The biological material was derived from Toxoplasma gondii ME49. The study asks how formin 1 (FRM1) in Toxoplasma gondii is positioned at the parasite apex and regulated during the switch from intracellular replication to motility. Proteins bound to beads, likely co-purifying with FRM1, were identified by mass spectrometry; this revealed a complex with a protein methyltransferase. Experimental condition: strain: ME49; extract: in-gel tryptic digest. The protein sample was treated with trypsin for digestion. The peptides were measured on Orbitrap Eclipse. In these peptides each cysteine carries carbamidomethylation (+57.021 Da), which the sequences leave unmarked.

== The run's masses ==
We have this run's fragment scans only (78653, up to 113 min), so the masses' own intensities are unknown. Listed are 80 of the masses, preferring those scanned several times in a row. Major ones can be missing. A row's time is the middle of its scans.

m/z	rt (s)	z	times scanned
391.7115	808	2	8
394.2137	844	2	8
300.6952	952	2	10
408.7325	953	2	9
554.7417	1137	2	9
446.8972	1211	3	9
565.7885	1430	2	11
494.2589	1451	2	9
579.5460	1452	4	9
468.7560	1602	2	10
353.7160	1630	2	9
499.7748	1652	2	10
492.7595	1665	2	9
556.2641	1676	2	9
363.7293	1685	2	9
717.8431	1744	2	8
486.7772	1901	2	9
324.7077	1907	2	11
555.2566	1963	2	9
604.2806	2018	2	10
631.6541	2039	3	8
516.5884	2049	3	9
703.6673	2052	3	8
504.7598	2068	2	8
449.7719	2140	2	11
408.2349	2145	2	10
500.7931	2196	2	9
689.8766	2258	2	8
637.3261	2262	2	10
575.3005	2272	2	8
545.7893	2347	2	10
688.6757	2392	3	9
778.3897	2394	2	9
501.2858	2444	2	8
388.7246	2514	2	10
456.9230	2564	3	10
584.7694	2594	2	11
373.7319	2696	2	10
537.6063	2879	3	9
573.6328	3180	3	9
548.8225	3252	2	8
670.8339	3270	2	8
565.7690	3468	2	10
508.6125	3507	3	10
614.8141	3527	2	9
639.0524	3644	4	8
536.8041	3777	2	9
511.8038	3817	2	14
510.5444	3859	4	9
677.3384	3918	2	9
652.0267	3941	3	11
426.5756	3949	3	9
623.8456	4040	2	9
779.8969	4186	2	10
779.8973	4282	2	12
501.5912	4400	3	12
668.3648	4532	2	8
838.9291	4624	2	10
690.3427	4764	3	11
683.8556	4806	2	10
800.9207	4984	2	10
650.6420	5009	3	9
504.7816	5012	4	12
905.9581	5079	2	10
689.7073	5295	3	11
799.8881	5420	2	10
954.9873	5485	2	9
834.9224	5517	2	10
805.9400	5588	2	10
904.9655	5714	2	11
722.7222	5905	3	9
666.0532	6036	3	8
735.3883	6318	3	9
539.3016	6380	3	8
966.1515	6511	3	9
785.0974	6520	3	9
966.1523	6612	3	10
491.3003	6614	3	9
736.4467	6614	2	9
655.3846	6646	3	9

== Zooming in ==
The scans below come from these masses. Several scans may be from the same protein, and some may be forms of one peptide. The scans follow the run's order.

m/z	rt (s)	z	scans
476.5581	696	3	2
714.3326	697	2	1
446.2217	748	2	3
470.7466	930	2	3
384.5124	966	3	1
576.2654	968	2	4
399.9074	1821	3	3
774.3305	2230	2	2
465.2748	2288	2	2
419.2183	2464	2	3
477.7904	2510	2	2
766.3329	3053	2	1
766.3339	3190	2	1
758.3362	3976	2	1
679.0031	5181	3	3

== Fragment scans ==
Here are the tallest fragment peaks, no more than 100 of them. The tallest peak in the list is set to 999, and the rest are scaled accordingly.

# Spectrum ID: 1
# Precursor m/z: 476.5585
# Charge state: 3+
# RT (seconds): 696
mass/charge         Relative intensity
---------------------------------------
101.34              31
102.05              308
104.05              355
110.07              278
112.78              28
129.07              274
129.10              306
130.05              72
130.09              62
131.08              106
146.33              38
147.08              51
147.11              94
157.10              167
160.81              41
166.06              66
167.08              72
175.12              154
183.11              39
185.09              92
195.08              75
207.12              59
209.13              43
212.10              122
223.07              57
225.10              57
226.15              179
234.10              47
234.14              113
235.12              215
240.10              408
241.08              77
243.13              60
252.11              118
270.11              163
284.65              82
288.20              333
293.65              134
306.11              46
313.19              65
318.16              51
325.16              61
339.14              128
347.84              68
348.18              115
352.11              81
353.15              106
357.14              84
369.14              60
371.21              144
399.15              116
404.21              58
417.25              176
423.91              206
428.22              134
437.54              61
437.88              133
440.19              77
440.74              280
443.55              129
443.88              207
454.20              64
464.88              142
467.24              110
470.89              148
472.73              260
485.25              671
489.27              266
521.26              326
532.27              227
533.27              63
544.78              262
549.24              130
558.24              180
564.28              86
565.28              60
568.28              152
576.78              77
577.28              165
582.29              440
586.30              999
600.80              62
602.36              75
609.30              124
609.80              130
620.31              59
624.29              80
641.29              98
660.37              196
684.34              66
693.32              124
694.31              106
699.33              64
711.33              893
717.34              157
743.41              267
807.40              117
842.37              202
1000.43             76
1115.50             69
Fragment assignments:
- 147.11: y1 +K
- 234.14: y2 +S
- 371.21: y3 +H
- 428.22: y4 +G
- 485.25: y5 +G
- 243.13: y5(2+)
- 586.30: y6 +T
- 293.65: y6(2+)
- 717.34: y7 +M
- 1115.50: y11
- 558.24: y11(2+)
- 226.15: b2 +KP
- 313.19: b3 +S
- 157.10: b3(2+)
- 582.29: b6 +PGD
- 711.33: b7 +E
- 842.37: b8 +M
- 1000.43: b10 +TG
- 129.10: y1-H2O
- 130.09: y1-NH3
- 467.24: y5-H2O
- 568.28: y6-H2O
- 284.65: y6-H2O(2+)
- 699.33: y7-H2O
- 549.24: y11-H2O(2+)
- 209.13: b2-NH3
- 564.28: b6-H2O
- 693.32: b7-H2O
- 694.31: b7-NH3
- 470.89: prec-NH3(3+)
- 167.08: internal PS-H2O
- 185.09: internal PS
- 225.10: internal HS
- 252.11: internal GGH
- 270.11: internal PGD
- 339.14: internal GGHS
- 353.15: internal TGGH
- 357.14: internal SPGD
- 399.15: internal PGDE
- 454.20: internal PSPGD
- 102.05: imm E
- 104.05: imm M
- 110.07: imm H
Best match: KPSPGDEMTGGHSK, 99%
Protein: Eukaryotic translation initiation factor 3 subunit 7, putative (TGME49_317720, A0A125YUR1)

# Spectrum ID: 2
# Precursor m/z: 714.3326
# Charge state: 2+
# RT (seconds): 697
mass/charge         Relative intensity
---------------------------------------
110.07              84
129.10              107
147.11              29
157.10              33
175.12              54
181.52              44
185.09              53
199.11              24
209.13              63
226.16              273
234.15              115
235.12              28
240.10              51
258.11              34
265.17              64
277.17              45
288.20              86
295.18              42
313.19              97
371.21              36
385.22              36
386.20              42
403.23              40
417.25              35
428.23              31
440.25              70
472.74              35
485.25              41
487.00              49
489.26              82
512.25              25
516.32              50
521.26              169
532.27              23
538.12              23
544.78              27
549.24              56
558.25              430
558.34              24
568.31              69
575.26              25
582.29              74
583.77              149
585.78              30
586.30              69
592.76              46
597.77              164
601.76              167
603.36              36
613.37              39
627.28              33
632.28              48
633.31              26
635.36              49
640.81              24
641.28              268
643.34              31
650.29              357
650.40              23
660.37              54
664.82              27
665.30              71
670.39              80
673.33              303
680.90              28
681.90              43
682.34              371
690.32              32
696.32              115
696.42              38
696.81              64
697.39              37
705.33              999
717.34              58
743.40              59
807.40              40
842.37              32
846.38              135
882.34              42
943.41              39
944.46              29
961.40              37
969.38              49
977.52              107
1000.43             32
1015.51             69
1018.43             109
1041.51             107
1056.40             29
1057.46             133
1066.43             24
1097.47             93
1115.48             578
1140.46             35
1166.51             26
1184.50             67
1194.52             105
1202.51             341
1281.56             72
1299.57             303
The same neutral mass as scan 1, at another charge and at about the same time. Recurring here: that scan's y2, y3, y4, y5, y6, y7, y11 and y11(2+).
Fragment assignments:
- 147.11: y1 +K
- 234.15: y2 +S
- 371.21: y3 +H
- 428.23: y4 +G
- 485.25: y5 +G
- 586.30: y6 +T
- 717.34: y7 +M
- 846.38: y8 +E
- 961.40: y9 +D
- 1018.43: y10 +G
- 1115.48: y11 +P
- 558.25: y11(2+)
- 1202.51: y12 +S
- 601.76: y12(2+)
- 1299.57: y13 +P
- 650.29: y13(2+)
- 226.16: b2 +KP
- 313.19: b3 +S
- 582.29: b6 +PGD
- 842.37: b8 +EM
- 1057.46: b11 +TGG
- 1194.52: b12 +H
- 597.77: b12(2+)
- 1281.56: b13 +S
- 641.28: b13(2+)
- 129.10: y1-H2O
- 1097.47: y11-H2O
- 549.24: y11-H2O(2+)
- 1184.50: y12-H2O
- 592.76: y12-H2O(2+)
- 209.13: b2-NH3
- 295.18: b3-H2O
- 632.28: b13-H2O(2+)
- 705.33: prec-H2O(2+)
- 157.10: internal PS-CO
- 185.09: internal PS
- 110.07: imm H
Best match: KPSPGDEMTGGHSK, 99%
Protein: Eukaryotic translation initiation factor 3 subunit 7, putative (TGME49_317720, A0A125YUR1)

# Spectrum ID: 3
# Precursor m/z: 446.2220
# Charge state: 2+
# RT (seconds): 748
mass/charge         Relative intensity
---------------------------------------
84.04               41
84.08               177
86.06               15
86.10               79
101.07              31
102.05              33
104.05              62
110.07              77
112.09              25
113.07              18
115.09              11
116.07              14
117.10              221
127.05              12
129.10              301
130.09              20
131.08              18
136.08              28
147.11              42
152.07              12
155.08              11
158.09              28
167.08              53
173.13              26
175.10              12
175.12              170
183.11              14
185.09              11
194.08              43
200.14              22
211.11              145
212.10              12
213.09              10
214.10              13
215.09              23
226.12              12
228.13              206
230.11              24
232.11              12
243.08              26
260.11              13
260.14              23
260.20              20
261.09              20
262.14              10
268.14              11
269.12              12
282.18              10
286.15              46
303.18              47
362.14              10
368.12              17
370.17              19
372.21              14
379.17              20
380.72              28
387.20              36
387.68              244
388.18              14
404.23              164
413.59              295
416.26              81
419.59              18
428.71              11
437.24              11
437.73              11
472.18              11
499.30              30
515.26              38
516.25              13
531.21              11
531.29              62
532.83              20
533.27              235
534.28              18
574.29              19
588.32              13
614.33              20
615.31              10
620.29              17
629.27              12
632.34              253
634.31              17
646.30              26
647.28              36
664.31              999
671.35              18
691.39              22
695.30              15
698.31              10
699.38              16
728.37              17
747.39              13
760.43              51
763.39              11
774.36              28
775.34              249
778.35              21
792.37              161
Fragment assignments:
- 175.12: y1 +R
- 303.18: y2 +Q
- 404.23: y3 +T
- 533.27: y4 +E
- 664.31: y5 +M
- 792.37: y6 +Q
- 228.13: b2 +VQ
- 158.09: y1-NH3
- 286.15: y2-NH3
- 387.20: y3-NH3
- 515.26: y4-H2O
- 516.25: y4-NH3
- 646.30: y5-H2O
- 647.28: y5-NH3
- 774.36: y6-H2O
- 775.34: y6-NH3
- 387.68: y6-H2O(2+)
- 388.18: y6-NH3(2+)
- 211.11: b2-NH3
- 200.14: a2
- 212.10: internal TQ-H2O
- 230.11: internal TQ
- 232.11: internal QM-CO
- 243.08: internal ME-H2O
- 260.11: internal QM
- 261.09: internal ME
- 362.14: internal MET
- 84.04: imm E-H2O
- 101.07: imm Q
- 102.05: imm E
- 104.05: imm M
- 112.09: imm R-NH3
Best match: VQMETQR, 99%
Protein: Eukaryotic translation initiation factor 3 subunit 7, putative (TGME49_317720, A0A125YUR1)

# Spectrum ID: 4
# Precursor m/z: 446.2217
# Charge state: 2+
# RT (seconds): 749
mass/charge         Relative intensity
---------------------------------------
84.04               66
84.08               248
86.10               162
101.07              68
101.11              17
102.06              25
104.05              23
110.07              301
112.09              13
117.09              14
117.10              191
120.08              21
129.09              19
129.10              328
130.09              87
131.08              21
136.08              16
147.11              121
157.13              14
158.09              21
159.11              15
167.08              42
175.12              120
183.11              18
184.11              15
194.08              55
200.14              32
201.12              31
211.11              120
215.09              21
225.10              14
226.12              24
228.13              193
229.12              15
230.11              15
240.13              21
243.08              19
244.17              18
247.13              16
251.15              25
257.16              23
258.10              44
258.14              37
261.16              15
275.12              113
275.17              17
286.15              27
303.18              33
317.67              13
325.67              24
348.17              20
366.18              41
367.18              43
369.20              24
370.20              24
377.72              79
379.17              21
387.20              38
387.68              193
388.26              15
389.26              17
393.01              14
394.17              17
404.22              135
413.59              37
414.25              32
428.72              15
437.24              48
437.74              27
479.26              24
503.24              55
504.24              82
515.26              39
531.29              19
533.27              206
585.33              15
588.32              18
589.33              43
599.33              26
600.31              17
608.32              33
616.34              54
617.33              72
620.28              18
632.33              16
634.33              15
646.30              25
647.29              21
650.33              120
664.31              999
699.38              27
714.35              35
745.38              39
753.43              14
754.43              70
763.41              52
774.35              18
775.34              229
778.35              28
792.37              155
The same precursor as scan 3 and at about the same time. Shared peaks include that scan's b2, y1, y2, y3, y4, y5 and y6.
Fragment assignments:
- 175.12: y1 +R
- 303.18: y2 +Q
- 404.22: y3 +T
- 533.27: y4 +E
- 664.31: y5 +M
- 792.37: y6 +Q
- 228.13: b2 +VQ
- 158.09: y1-NH3
- 286.15: y2-NH3
- 387.20: y3-NH3
- 515.26: y4-H2O
- 646.30: y5-H2O
- 647.29: y5-NH3
- 774.35: y6-H2O
- 775.34: y6-NH3
- 387.68: y6-H2O(2+)
- 211.11: b2-NH3
- 200.14: a2
- 230.11: internal TQ
- 84.04: imm E-H2O
- 101.07: imm Q
- 102.06: imm E
- 104.05: imm M
- 112.09: imm R-NH3
Best match: VQMETQR, 99%
Protein: Eukaryotic translation initiation factor 3 subunit 7, putative (TGME49_317720, A0A125YUR1)

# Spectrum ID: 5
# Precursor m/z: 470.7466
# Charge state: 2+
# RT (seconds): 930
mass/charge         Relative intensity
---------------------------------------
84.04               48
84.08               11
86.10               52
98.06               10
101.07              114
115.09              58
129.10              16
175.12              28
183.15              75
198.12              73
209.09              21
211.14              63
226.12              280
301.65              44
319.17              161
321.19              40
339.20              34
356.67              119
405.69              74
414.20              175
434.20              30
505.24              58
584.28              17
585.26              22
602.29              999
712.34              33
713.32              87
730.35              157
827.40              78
Fragment assignments:
- 175.12: y1 +R
- 319.17: y3 +GS
- 434.20: y4 +D
- 505.24: y5 +A
- 602.29: y6 +P
- 301.65: y6(2+)
- 730.35: y7 +Q
- 827.40: y8 +P
- 414.20: y8(2+)
- 211.14: b2 +LP
- 339.20: b3 +Q
- 209.09: y4-NH3(2+)
- 584.28: y6-H2O
- 585.26: y6-NH3
- 712.34: y7-H2O
- 713.32: y7-NH3
- 356.67: y7-H2O(2+)
- 405.69: y8-NH3(2+)
- 321.19: b3-H2O
- 183.15: a2
- 198.12: internal PQ-CO
- 226.12: internal PQ
- 84.04: imm Q-NH3
- 86.10: imm L/I
- 101.07: imm Q
Best match: LPQPADGSR, 99%
Protein: Eukaryotic translation initiation factor 3 subunit 7, putative (TGME49_317720, A0A125YUR1)

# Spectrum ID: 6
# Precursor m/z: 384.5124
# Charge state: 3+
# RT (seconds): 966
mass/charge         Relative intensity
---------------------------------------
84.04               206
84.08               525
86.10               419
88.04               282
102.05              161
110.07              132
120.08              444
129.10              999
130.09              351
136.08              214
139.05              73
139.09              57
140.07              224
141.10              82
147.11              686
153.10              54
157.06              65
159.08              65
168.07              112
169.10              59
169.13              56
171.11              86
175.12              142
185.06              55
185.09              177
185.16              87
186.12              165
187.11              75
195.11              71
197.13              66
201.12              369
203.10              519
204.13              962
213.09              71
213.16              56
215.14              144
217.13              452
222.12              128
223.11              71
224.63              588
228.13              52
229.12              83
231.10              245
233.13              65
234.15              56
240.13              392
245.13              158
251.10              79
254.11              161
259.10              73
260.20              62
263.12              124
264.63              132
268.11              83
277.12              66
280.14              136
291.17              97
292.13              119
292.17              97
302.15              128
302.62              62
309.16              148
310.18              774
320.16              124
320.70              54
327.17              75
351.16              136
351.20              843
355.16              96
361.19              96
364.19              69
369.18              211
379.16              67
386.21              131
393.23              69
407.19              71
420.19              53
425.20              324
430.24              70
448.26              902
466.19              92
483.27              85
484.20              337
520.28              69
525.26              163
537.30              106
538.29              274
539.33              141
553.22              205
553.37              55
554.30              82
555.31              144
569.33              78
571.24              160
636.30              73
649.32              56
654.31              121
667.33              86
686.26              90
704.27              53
Fragment assignments:
- 147.11: y1 +K
- 204.13: y2 +G
- 351.20: y3 +F
- 448.26: y4 +P
- 224.63: y4(2+)
- 704.27: b6
- 129.10: y1-H2O
- 130.09: y1-NH3
- 186.12: y2-H2O
- 187.11: y2-NH3
- 430.24: y4-H2O
- 240.13: b2-H2O
- 369.18: b3-H2O
- 185.09: b3-H2O(2+)
- 484.20: b4-H2O
- 571.24: b5-H2O
- 686.26: b6-H2O
- 102.05: a1
- 302.15: internal PFG
- 84.04: imm E-H2O
- 84.08: imm K-NH3
- 88.04: imm D
- 120.08: imm F
Best match: EKEDSDPFGK, 90%
Protein: Eukaryotic translation initiation factor 3 subunit 7, putative (TGME49_317720, A0A125YUR1)

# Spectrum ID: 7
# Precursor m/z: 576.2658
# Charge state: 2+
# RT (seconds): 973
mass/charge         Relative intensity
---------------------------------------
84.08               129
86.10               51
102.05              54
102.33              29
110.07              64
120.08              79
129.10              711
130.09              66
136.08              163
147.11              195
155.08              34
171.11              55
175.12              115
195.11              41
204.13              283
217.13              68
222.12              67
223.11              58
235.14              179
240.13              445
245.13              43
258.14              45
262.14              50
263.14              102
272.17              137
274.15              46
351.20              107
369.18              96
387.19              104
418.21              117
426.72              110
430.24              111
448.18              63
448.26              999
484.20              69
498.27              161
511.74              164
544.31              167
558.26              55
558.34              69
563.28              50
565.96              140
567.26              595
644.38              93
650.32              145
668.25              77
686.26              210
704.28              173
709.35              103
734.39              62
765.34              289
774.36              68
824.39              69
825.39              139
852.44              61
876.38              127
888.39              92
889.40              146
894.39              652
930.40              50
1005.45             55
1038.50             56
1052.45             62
The same neutral mass as scan 6, at another charge and at about the same time. The peaks in common include scan 6's b6, y1, y2, y3 and y4.
Fragment assignments:
- 147.11: y1 +K
- 204.13: y2 +G
- 351.20: y3 +F
- 448.26: y4 +P
- 563.28: y5 +D
- 650.32: y6 +S
- 765.34: y7 +D
- 894.39: y8 +E
- 511.74: y9(2+) +K
- 258.14: b2 +EK
- 387.19: b3 +E
- 704.28: b6 +DSD
- 129.10: y1-H2O
- 130.09: y1-NH3
- 876.38: y8-H2O
- 1005.45: y9-NH3
- 240.13: b2-H2O
- 369.18: b3-H2O
- 484.20: b4-H2O
- 686.26: b6-H2O
- 930.40: b8-H2O
- 102.05: a1
- 567.26: prec-H2O(2+)
- 217.13: internal PF-CO
- 245.13: internal PF
- 84.08: imm K-NH3
- 120.08: imm F
Best match: EKEDSDPFGK, 99%
Protein: Eukaryotic translation initiation factor 3 subunit 7, putative (TGME49_317720, A0A125YUR1)

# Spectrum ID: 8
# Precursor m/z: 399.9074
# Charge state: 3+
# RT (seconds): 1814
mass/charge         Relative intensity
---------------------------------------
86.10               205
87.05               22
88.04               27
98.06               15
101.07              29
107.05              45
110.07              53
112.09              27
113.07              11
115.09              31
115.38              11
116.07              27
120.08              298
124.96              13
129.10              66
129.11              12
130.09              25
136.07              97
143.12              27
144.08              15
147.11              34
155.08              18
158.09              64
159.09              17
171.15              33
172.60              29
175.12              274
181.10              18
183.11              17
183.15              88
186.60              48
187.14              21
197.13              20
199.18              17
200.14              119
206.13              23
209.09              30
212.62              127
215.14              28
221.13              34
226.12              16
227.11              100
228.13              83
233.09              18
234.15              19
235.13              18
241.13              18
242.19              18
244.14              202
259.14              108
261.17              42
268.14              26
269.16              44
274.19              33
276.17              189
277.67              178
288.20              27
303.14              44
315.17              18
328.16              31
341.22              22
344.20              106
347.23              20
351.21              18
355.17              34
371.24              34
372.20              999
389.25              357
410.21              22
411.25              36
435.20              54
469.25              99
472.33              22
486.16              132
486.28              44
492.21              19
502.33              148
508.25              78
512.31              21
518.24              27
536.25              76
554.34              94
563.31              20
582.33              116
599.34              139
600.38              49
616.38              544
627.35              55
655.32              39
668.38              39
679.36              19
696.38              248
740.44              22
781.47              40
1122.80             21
Fragment assignments:
- 175.12: y1 +R
- 276.17: y2 +T
- 389.25: y3 +I
- 502.33: y4 +I
- 616.38: y5 +N
- 244.14: b2 +SR
- 372.20: b3 +Q
- 186.60: b3(2+)
- 469.25: b4 +P
- 235.13: b4(2+)
- 582.33: b5 +I
- 696.38: b6 +N
- 158.09: y1-NH3
- 259.14: y2-NH3
- 371.24: y3-H2O
- 599.34: y5-NH3
- 227.11: b2-NH3
- 355.17: b3-NH3
- 679.36: b6-NH3
- 344.20: a3
- 554.34: a5
- 668.38: a6
- 187.14: internal IT-CO
- 197.13: internal IT-H2O
- 200.14: internal IN-CO
- 215.14: internal IT
- 226.12: internal QP
- 228.13: internal IN
- 341.22: internal INI
- 86.10: imm L/I
- 87.05: imm N
- 101.07: imm Q
- 112.09: imm R-NH3
Best match: SRQPINIITR, 99%
Protein: Eukaryotic translation initiation factor 3 subunit 7, putative (TGME49_317720, A0A125YUR1)

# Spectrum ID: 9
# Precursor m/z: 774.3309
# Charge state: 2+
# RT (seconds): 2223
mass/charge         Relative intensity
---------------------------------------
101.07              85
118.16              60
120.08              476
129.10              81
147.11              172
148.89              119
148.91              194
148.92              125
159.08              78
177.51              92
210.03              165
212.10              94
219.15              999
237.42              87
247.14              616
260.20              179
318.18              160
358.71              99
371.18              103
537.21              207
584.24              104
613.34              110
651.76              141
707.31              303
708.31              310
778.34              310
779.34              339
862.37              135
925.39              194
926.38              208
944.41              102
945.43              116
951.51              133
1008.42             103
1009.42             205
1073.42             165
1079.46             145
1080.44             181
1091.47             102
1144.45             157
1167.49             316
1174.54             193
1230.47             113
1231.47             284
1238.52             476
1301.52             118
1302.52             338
Fragment assignments:
- 147.11: y1 +K
- 260.20: y2 +L
- 707.31: y6
- 778.34: y7 +A
- 925.39: y8 +M(ox)
- 1230.47: y11 +SAM(ox)
- 1301.52: y12 +A
- 247.14: b2 +FV
- 318.18: b3 +A
- 129.10: y1-H2O
- 1008.42: y9-CH4SO
- 219.15: a2
- 120.08: imm F
Best match: FVASAM(ox)M(ox)AGCDDLK, 99%
Protein: Eukaryotic translation initiation factor 3 subunit 7, putative (TGME49_317720, A0A125YUR1)

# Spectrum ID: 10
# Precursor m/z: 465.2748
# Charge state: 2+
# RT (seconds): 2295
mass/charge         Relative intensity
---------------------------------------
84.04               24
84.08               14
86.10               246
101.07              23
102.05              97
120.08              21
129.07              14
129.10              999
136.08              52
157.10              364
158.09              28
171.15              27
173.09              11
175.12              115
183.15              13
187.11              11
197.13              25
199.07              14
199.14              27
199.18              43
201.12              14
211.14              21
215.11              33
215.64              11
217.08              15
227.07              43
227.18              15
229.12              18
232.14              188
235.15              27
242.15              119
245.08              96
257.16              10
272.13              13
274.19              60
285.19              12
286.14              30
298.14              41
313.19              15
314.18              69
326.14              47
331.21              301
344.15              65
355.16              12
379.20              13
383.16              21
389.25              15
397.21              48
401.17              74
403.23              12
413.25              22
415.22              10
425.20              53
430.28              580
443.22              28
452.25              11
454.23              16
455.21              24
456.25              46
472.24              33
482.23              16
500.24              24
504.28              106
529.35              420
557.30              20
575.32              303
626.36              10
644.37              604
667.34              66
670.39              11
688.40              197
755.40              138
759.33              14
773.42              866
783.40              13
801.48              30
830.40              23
Fragment assignments:
- 175.12: y1 +R
- 274.19: y2 +V
- 403.23: y3 +E
- 504.28: y4 +T
- 575.32: y5 +A
- 688.40: y6 +L
- 801.48: y7 +L
- 129.07: b2 +GA
- 242.15: b3 +L
- 158.09: y1-NH3
- 257.16: y2-NH3
- 557.30: y5-H2O
- 670.39: y6-H2O
- 101.07: a2
- 84.04: imm E-H2O
- 86.10: imm L/I
- 102.05: imm E
Best match: GALLATEVR, 99%
Protein: Eukaryotic translation initiation factor 3 subunit 7, putative (TGME49_317720, A0A125YUR1)
Further peaks fit a co-eluting peptide: GVEDVVVGR, 2+, precursor 465.26. Ions: b2 157.10, y2 232.14, b3 286.14, y3 331.21, b4 401.17, y4 430.28, b5 500.24, y5 529.35, y6 644.37, y7 773.42

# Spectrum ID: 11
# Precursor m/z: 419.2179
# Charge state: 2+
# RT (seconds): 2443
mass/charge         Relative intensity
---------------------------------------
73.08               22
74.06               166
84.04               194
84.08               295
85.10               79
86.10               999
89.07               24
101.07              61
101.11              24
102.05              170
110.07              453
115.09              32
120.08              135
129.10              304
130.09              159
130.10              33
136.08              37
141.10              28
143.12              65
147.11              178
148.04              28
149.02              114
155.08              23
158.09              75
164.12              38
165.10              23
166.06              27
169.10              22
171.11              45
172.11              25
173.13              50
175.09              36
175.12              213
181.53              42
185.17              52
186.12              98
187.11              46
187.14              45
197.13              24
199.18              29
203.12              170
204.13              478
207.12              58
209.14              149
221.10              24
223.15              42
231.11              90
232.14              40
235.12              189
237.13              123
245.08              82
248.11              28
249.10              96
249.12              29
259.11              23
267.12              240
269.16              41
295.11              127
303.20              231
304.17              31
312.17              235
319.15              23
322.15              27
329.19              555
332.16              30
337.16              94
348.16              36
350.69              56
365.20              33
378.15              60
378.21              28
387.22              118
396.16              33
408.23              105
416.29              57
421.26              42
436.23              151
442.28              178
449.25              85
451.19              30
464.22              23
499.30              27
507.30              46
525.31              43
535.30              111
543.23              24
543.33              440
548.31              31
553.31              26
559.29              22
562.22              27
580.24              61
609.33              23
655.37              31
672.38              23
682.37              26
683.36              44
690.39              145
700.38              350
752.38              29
Fragment assignments:
- 175.12: y1 +R
- 232.14: y2 +G
- 329.19: y3 +P
- 442.28: y4 +I
- 543.33: y5 +T
- 690.39: y6 +F
- 295.11: b2 +M(ox)F
- 396.16: b3 +T
- 158.09: y1-NH3
- 312.17: y3-NH3
- 525.31: y5-H2O
- 672.38: y6-H2O
- 231.11: b2-CH4SO
- 332.16: b3-CH4SO
- 378.15: b3-H2O
- 267.12: a2
- 387.22: prec-CH4SO(2+)
- 74.06: imm T
- 86.10: imm L/I
- 120.08: imm F
Best match: M(ox)FTIPGR, 99%
Protein: Eukaryotic translation initiation factor 3 subunit 7, putative (TGME49_317720, A0A125YUR1)

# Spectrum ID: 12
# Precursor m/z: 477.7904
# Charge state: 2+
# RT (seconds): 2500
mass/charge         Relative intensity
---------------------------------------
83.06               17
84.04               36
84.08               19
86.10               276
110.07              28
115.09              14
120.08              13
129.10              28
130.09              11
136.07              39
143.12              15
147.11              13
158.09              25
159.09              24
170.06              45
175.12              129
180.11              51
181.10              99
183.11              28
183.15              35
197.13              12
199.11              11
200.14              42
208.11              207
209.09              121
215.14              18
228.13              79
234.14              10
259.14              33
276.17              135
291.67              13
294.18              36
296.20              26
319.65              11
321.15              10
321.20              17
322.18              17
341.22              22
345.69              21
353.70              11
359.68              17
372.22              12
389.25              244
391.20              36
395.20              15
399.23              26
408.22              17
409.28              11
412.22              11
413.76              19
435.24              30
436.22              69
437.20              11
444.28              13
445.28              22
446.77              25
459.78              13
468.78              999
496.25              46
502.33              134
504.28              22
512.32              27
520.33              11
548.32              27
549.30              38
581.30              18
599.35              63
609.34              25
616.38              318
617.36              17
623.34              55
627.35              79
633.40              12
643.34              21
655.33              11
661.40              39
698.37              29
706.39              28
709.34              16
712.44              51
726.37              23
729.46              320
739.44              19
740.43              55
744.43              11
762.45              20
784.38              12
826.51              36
Compared with scan 8, this peptide measures about 243.13 Da lighter. The peaks in common include that scan's y1, y2, y3, y4 and y5.
Fragment assignments:
- 175.12: y1 +R
- 276.17: y2 +T
- 389.25: y3 +I
- 502.33: y4 +I
- 616.38: y5 +N
- 729.46: y6 +I
- 826.51: y7 +P
- 413.76: y7(2+)
- 158.09: y1-NH3
- 259.14: y2-NH3
- 372.22: y3-NH3
- 599.35: y5-NH3
- 712.44: y6-NH3
- 208.11: b2-H2O
- 209.09: b2-NH3
- 321.20: b3-H2O
- 322.18: b3-NH3
- 435.24: b4-H2O
- 436.22: b4-NH3
- 548.32: b5-H2O
- 549.30: b5-NH3
- 661.40: b6-H2O
- 762.45: b7-H2O
- 468.78: prec-H2O(2+)
- 197.13: internal IT-H2O
- 200.14: internal IN-CO
- 215.14: internal IT
- 228.13: internal IN
- 341.22: internal INI
- 84.04: imm Q-NH3
- 86.10: imm L/I
Best match: QPINIITR, 99%
Protein: Eukaryotic translation initiation factor 3 subunit 7, putative (TGME49_317720, A0A125YUR1)

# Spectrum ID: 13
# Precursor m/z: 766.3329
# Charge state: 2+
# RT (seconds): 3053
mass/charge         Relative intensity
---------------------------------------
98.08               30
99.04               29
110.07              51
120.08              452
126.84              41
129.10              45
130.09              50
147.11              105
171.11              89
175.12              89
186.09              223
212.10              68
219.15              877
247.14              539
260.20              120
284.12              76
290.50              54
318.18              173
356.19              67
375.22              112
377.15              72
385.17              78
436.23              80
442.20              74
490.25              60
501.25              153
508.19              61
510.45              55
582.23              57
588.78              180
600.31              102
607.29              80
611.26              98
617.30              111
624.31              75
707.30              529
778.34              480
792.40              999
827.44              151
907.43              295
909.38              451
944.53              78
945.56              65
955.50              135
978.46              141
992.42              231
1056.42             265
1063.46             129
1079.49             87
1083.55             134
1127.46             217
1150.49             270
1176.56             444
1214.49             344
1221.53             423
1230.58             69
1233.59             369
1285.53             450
Compared with scan 9, the neutral mass is about 16.00 Da lighter. Recurring here: scan 9's b2, b3, y1, y2, y6 and y7. Moved by the same mass: scan 9's y8 to 909.38, y11 to 1214.49, y12 to 1285.53.
Fragment assignments:
- 147.11: y1 +K
- 260.20: y2 +L
- 375.22: y3 +D
- 490.25: y4 +D
- 707.30: y6 +GC
- 778.34: y7 +A
- 909.38: y8 +M
- 1056.42: y9 +M(ox)
- 1127.46: y10 +A
- 1214.49: y11 +S
- 1285.53: y12 +A
- 247.14: b2 +FV
- 318.18: b3 +A
- 129.10: y1-H2O
- 130.09: y1-NH3
- 992.42: y9-CH4SO
- 1063.46: y10-CH4SO
- 1150.49: y11-CH4SO
- 1221.53: y12-CH4SO
- 219.15: a2
- 171.11: internal VA
- 377.15: internal ASAM(ox)
- 120.08: imm F
Best match: FVASAM(ox)MAGCDDLK, 95%
Protein: Eukaryotic translation initiation factor 3 subunit 7, putative (TGME49_317720, A0A125YUR1)
Further peaks fit a co-eluting peptide: ANIGPTADPASTGFGR, 2+, precursor 766.38. Ions: y1 175.12, b2 186.09, b4 356.19, y4 436.23, y6 624.31, y8 792.40, y9 907.43, y10 978.46, y12 1176.56, y13 1233.59

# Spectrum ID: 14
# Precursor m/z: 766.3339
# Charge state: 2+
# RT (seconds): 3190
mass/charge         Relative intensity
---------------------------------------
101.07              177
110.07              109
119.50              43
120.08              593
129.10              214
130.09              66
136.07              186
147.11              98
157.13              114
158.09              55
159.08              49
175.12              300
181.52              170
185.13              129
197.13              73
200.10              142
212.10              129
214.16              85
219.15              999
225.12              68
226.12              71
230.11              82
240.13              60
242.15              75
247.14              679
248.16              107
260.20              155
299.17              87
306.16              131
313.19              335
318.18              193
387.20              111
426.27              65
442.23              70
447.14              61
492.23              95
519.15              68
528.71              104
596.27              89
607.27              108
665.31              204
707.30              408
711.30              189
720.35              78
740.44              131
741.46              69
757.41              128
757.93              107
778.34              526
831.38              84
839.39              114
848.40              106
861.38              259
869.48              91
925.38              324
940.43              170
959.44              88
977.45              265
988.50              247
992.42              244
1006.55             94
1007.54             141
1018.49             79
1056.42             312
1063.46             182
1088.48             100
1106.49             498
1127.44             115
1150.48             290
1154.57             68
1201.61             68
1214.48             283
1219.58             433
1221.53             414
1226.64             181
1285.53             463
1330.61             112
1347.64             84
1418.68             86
Same precursor as scan 13, but 2 min later. A modification may sit on another residue here, which would move the fragments between the two sites. The peaks in common include scan 13's y1, y2, y6, y7, y9, y10, y11 and y12.
Fragment assignments:
- 147.11: y1 +K
- 260.20: y2 +L
- 707.30: y6
- 778.34: y7 +A
- 925.38: y8 +M(ox)
- 1056.42: y9 +M
- 528.71: y9(2+)
- 1127.44: y10 +A
- 1214.48: y11 +S
- 1285.53: y12 +A
- 247.14: b2 +FV
- 318.18: b3 +A
- 129.10: y1-H2O
- 130.09: y1-NH3
- 861.38: y8-CH4SO
- 992.42: y9-CH4SO
- 1063.46: y10-CH4SO
- 1150.48: y11-CH4SO
- 1221.53: y12-CH4SO
- 387.20: b4-H2O
- 219.15: a2
- 212.10: internal ASA-H2O
- 230.11: internal ASA
- 120.08: imm F
Best match: FVASAMM(ox)AGCDDLK, 98%
Protein: Eukaryotic translation initiation factor 3 subunit 7, putative (TGME49_317720, A0A125YUR1)

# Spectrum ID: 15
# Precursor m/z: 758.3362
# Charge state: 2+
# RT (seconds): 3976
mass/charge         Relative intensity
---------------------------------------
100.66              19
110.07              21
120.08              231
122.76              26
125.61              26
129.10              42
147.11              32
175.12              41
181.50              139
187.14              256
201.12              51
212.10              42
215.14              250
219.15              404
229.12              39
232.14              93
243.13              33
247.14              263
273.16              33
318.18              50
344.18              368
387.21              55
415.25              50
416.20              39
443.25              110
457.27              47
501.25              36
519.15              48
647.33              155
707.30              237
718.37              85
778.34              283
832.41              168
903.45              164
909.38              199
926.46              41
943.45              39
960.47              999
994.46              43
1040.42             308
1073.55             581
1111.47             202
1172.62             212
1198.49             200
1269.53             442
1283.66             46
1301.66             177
Against scan 13, this peptide measures about 15.99 Da lighter. Recurring here: that scan's b2, b3, y1, y6, y7 and y8. Shifted by that mass: scan 13's y9 to 1040.42, y10 to 1111.47, y11 to 1198.49, y12 to 1269.53.
Fragment assignments:
- 147.11: y1 +K
- 707.30: y6
- 778.34: y7 +A
- 909.38: y8 +M
- 1040.42: y9 +M
- 1111.47: y10 +A
- 1198.49: y11 +S
- 1269.53: y12 +A
- 247.14: b2 +FV
- 318.18: b3 +A
- 129.10: y1-H2O
- 387.21: b4-H2O
- 219.15: a2
- 120.08: imm F
Best match: FVASAMMAGCDDLK, 99%
Protein: Eukaryotic translation initiation factor 3 subunit 7, putative (TGME49_317720, A0A125YUR1)
Further peaks fit a co-eluting peptide: TIEVLGANAGCVVGR, 2+, precursor 758.40. Ions: y1 175.12, b2 215.14, y2 232.14, b3 344.18, b4 443.25, y6 647.33, y7 718.37, y8 832.41, y9 903.45, y10 960.47, y11 1073.55, y12 1172.62, y13 1301.66

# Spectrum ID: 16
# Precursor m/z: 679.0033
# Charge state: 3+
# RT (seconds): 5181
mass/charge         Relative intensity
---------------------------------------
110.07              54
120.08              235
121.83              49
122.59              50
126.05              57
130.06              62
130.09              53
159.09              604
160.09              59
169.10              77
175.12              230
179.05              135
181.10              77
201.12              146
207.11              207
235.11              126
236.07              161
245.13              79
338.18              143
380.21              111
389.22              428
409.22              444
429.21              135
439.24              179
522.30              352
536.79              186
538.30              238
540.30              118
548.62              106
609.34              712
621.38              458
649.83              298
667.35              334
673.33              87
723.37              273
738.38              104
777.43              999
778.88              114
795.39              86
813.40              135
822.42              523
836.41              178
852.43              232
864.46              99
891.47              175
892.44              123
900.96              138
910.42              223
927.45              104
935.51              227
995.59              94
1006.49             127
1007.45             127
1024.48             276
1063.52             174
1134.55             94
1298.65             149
Fragment assignments:
- 175.12: y1 +R
- 338.18: y2 +Y
- 409.22: y3 +A
- 522.30: y4 +I
- 609.34: y5 +S
- 777.43: y7 +PA
- 389.22: y7(2+)
- 891.47: y8 +N
- 1006.49: y9 +D
- 1063.52: y10 +G
- 1134.55: y11 +A
- 852.43: y16(2+)
- 900.96: y17(2+) +P
- 235.11: b2 +FS
- 429.21: b4 +PP
- 673.33: b6 +PF
- 380.21: y7-H2O(2+)
- 795.39: y15-NH3(2+)
- 892.44: y17-NH3(2+)
- 207.11: a2
- 169.10: internal PA
- 201.12: internal SI
- 245.13: internal PF
- 439.24: internal PPPF
- 538.30: internal PPPFV
- 667.35: internal PPPFVE
- 120.08: imm F
Best match: FSPPPFVEAGDNPASIAYR, 99%
Protein: Eukaryotic translation initiation factor 3 subunit 7, putative (TGME49_317720, A0A125YUR1)

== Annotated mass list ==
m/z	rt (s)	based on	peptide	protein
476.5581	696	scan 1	KPSPGDEMTGGHSK	Eukaryotic translation initiation factor 3 subunit 7, putative (A0A125YUR1)
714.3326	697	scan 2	KPSPGDEMTGGHSK	Eukaryotic translation initiation factor 3 subunit 7, putative (A0A125YUR1)
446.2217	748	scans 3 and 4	VQMETQR	Eukaryotic translation initiation factor 3 subunit 7, putative (A0A125YUR1)
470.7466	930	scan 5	LPQPADGSR	Eukaryotic translation initiation factor 3 subunit 7, putative (A0A125YUR1)
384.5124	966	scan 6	EKEDSDPFGK	Eukaryotic translation initiation factor 3 subunit 7, putative (A0A125YUR1)
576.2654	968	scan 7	EKEDSDPFGK	Eukaryotic translation initiation factor 3 subunit 7, putative (A0A125YUR1)
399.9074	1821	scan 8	SRQPINIITR	Eukaryotic translation initiation factor 3 subunit 7, putative (A0A125YUR1)
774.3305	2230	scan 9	FVASAM(ox)M(ox)AGCDDLK	Eukaryotic translation initiation factor 3 subunit 7, putative (A0A125YUR1)
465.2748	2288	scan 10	GALLATEVR	Eukaryotic translation initiation factor 3 subunit 7, putative (A0A125YUR1)
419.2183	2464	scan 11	M(ox)FTIPGR	Eukaryotic translation initiation factor 3 subunit 7, putative (A0A125YUR1)
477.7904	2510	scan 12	QPINIITR	Eukaryotic translation initiation factor 3 subunit 7, putative (A0A125YUR1)
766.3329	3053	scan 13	FVASAM(ox)MAGCDDLK	Eukaryotic translation initiation factor 3 subunit 7, putative (A0A125YUR1)
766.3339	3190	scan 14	FVASAMM(ox)AGCDDLK	Eukaryotic translation initiation factor 3 subunit 7, putative (A0A125YUR1)
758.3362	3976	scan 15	FVASAMMAGCDDLK	Eukaryotic translation initiation factor 3 subunit 7, putative (A0A125YUR1)
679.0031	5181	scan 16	FSPPPFVEAGDNPASIAYR	Eukaryotic translation initiation factor 3 subunit 7, putative (A0A125YUR1)

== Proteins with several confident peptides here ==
- Scans 1, 2, 3, 4, 5, 6, 7, 8, 9, 10, 11, 12, 13, 14, 15 and 16: 10 peptides of Eukaryotic translation initiation factor 3 subunit 7, putative (TGME49_317720, A0A125YUR1). These scans cover residues 359-377, 380-386, 395-404, 411-433, 435-444, 468-483 and 492-505 of its 609 residues.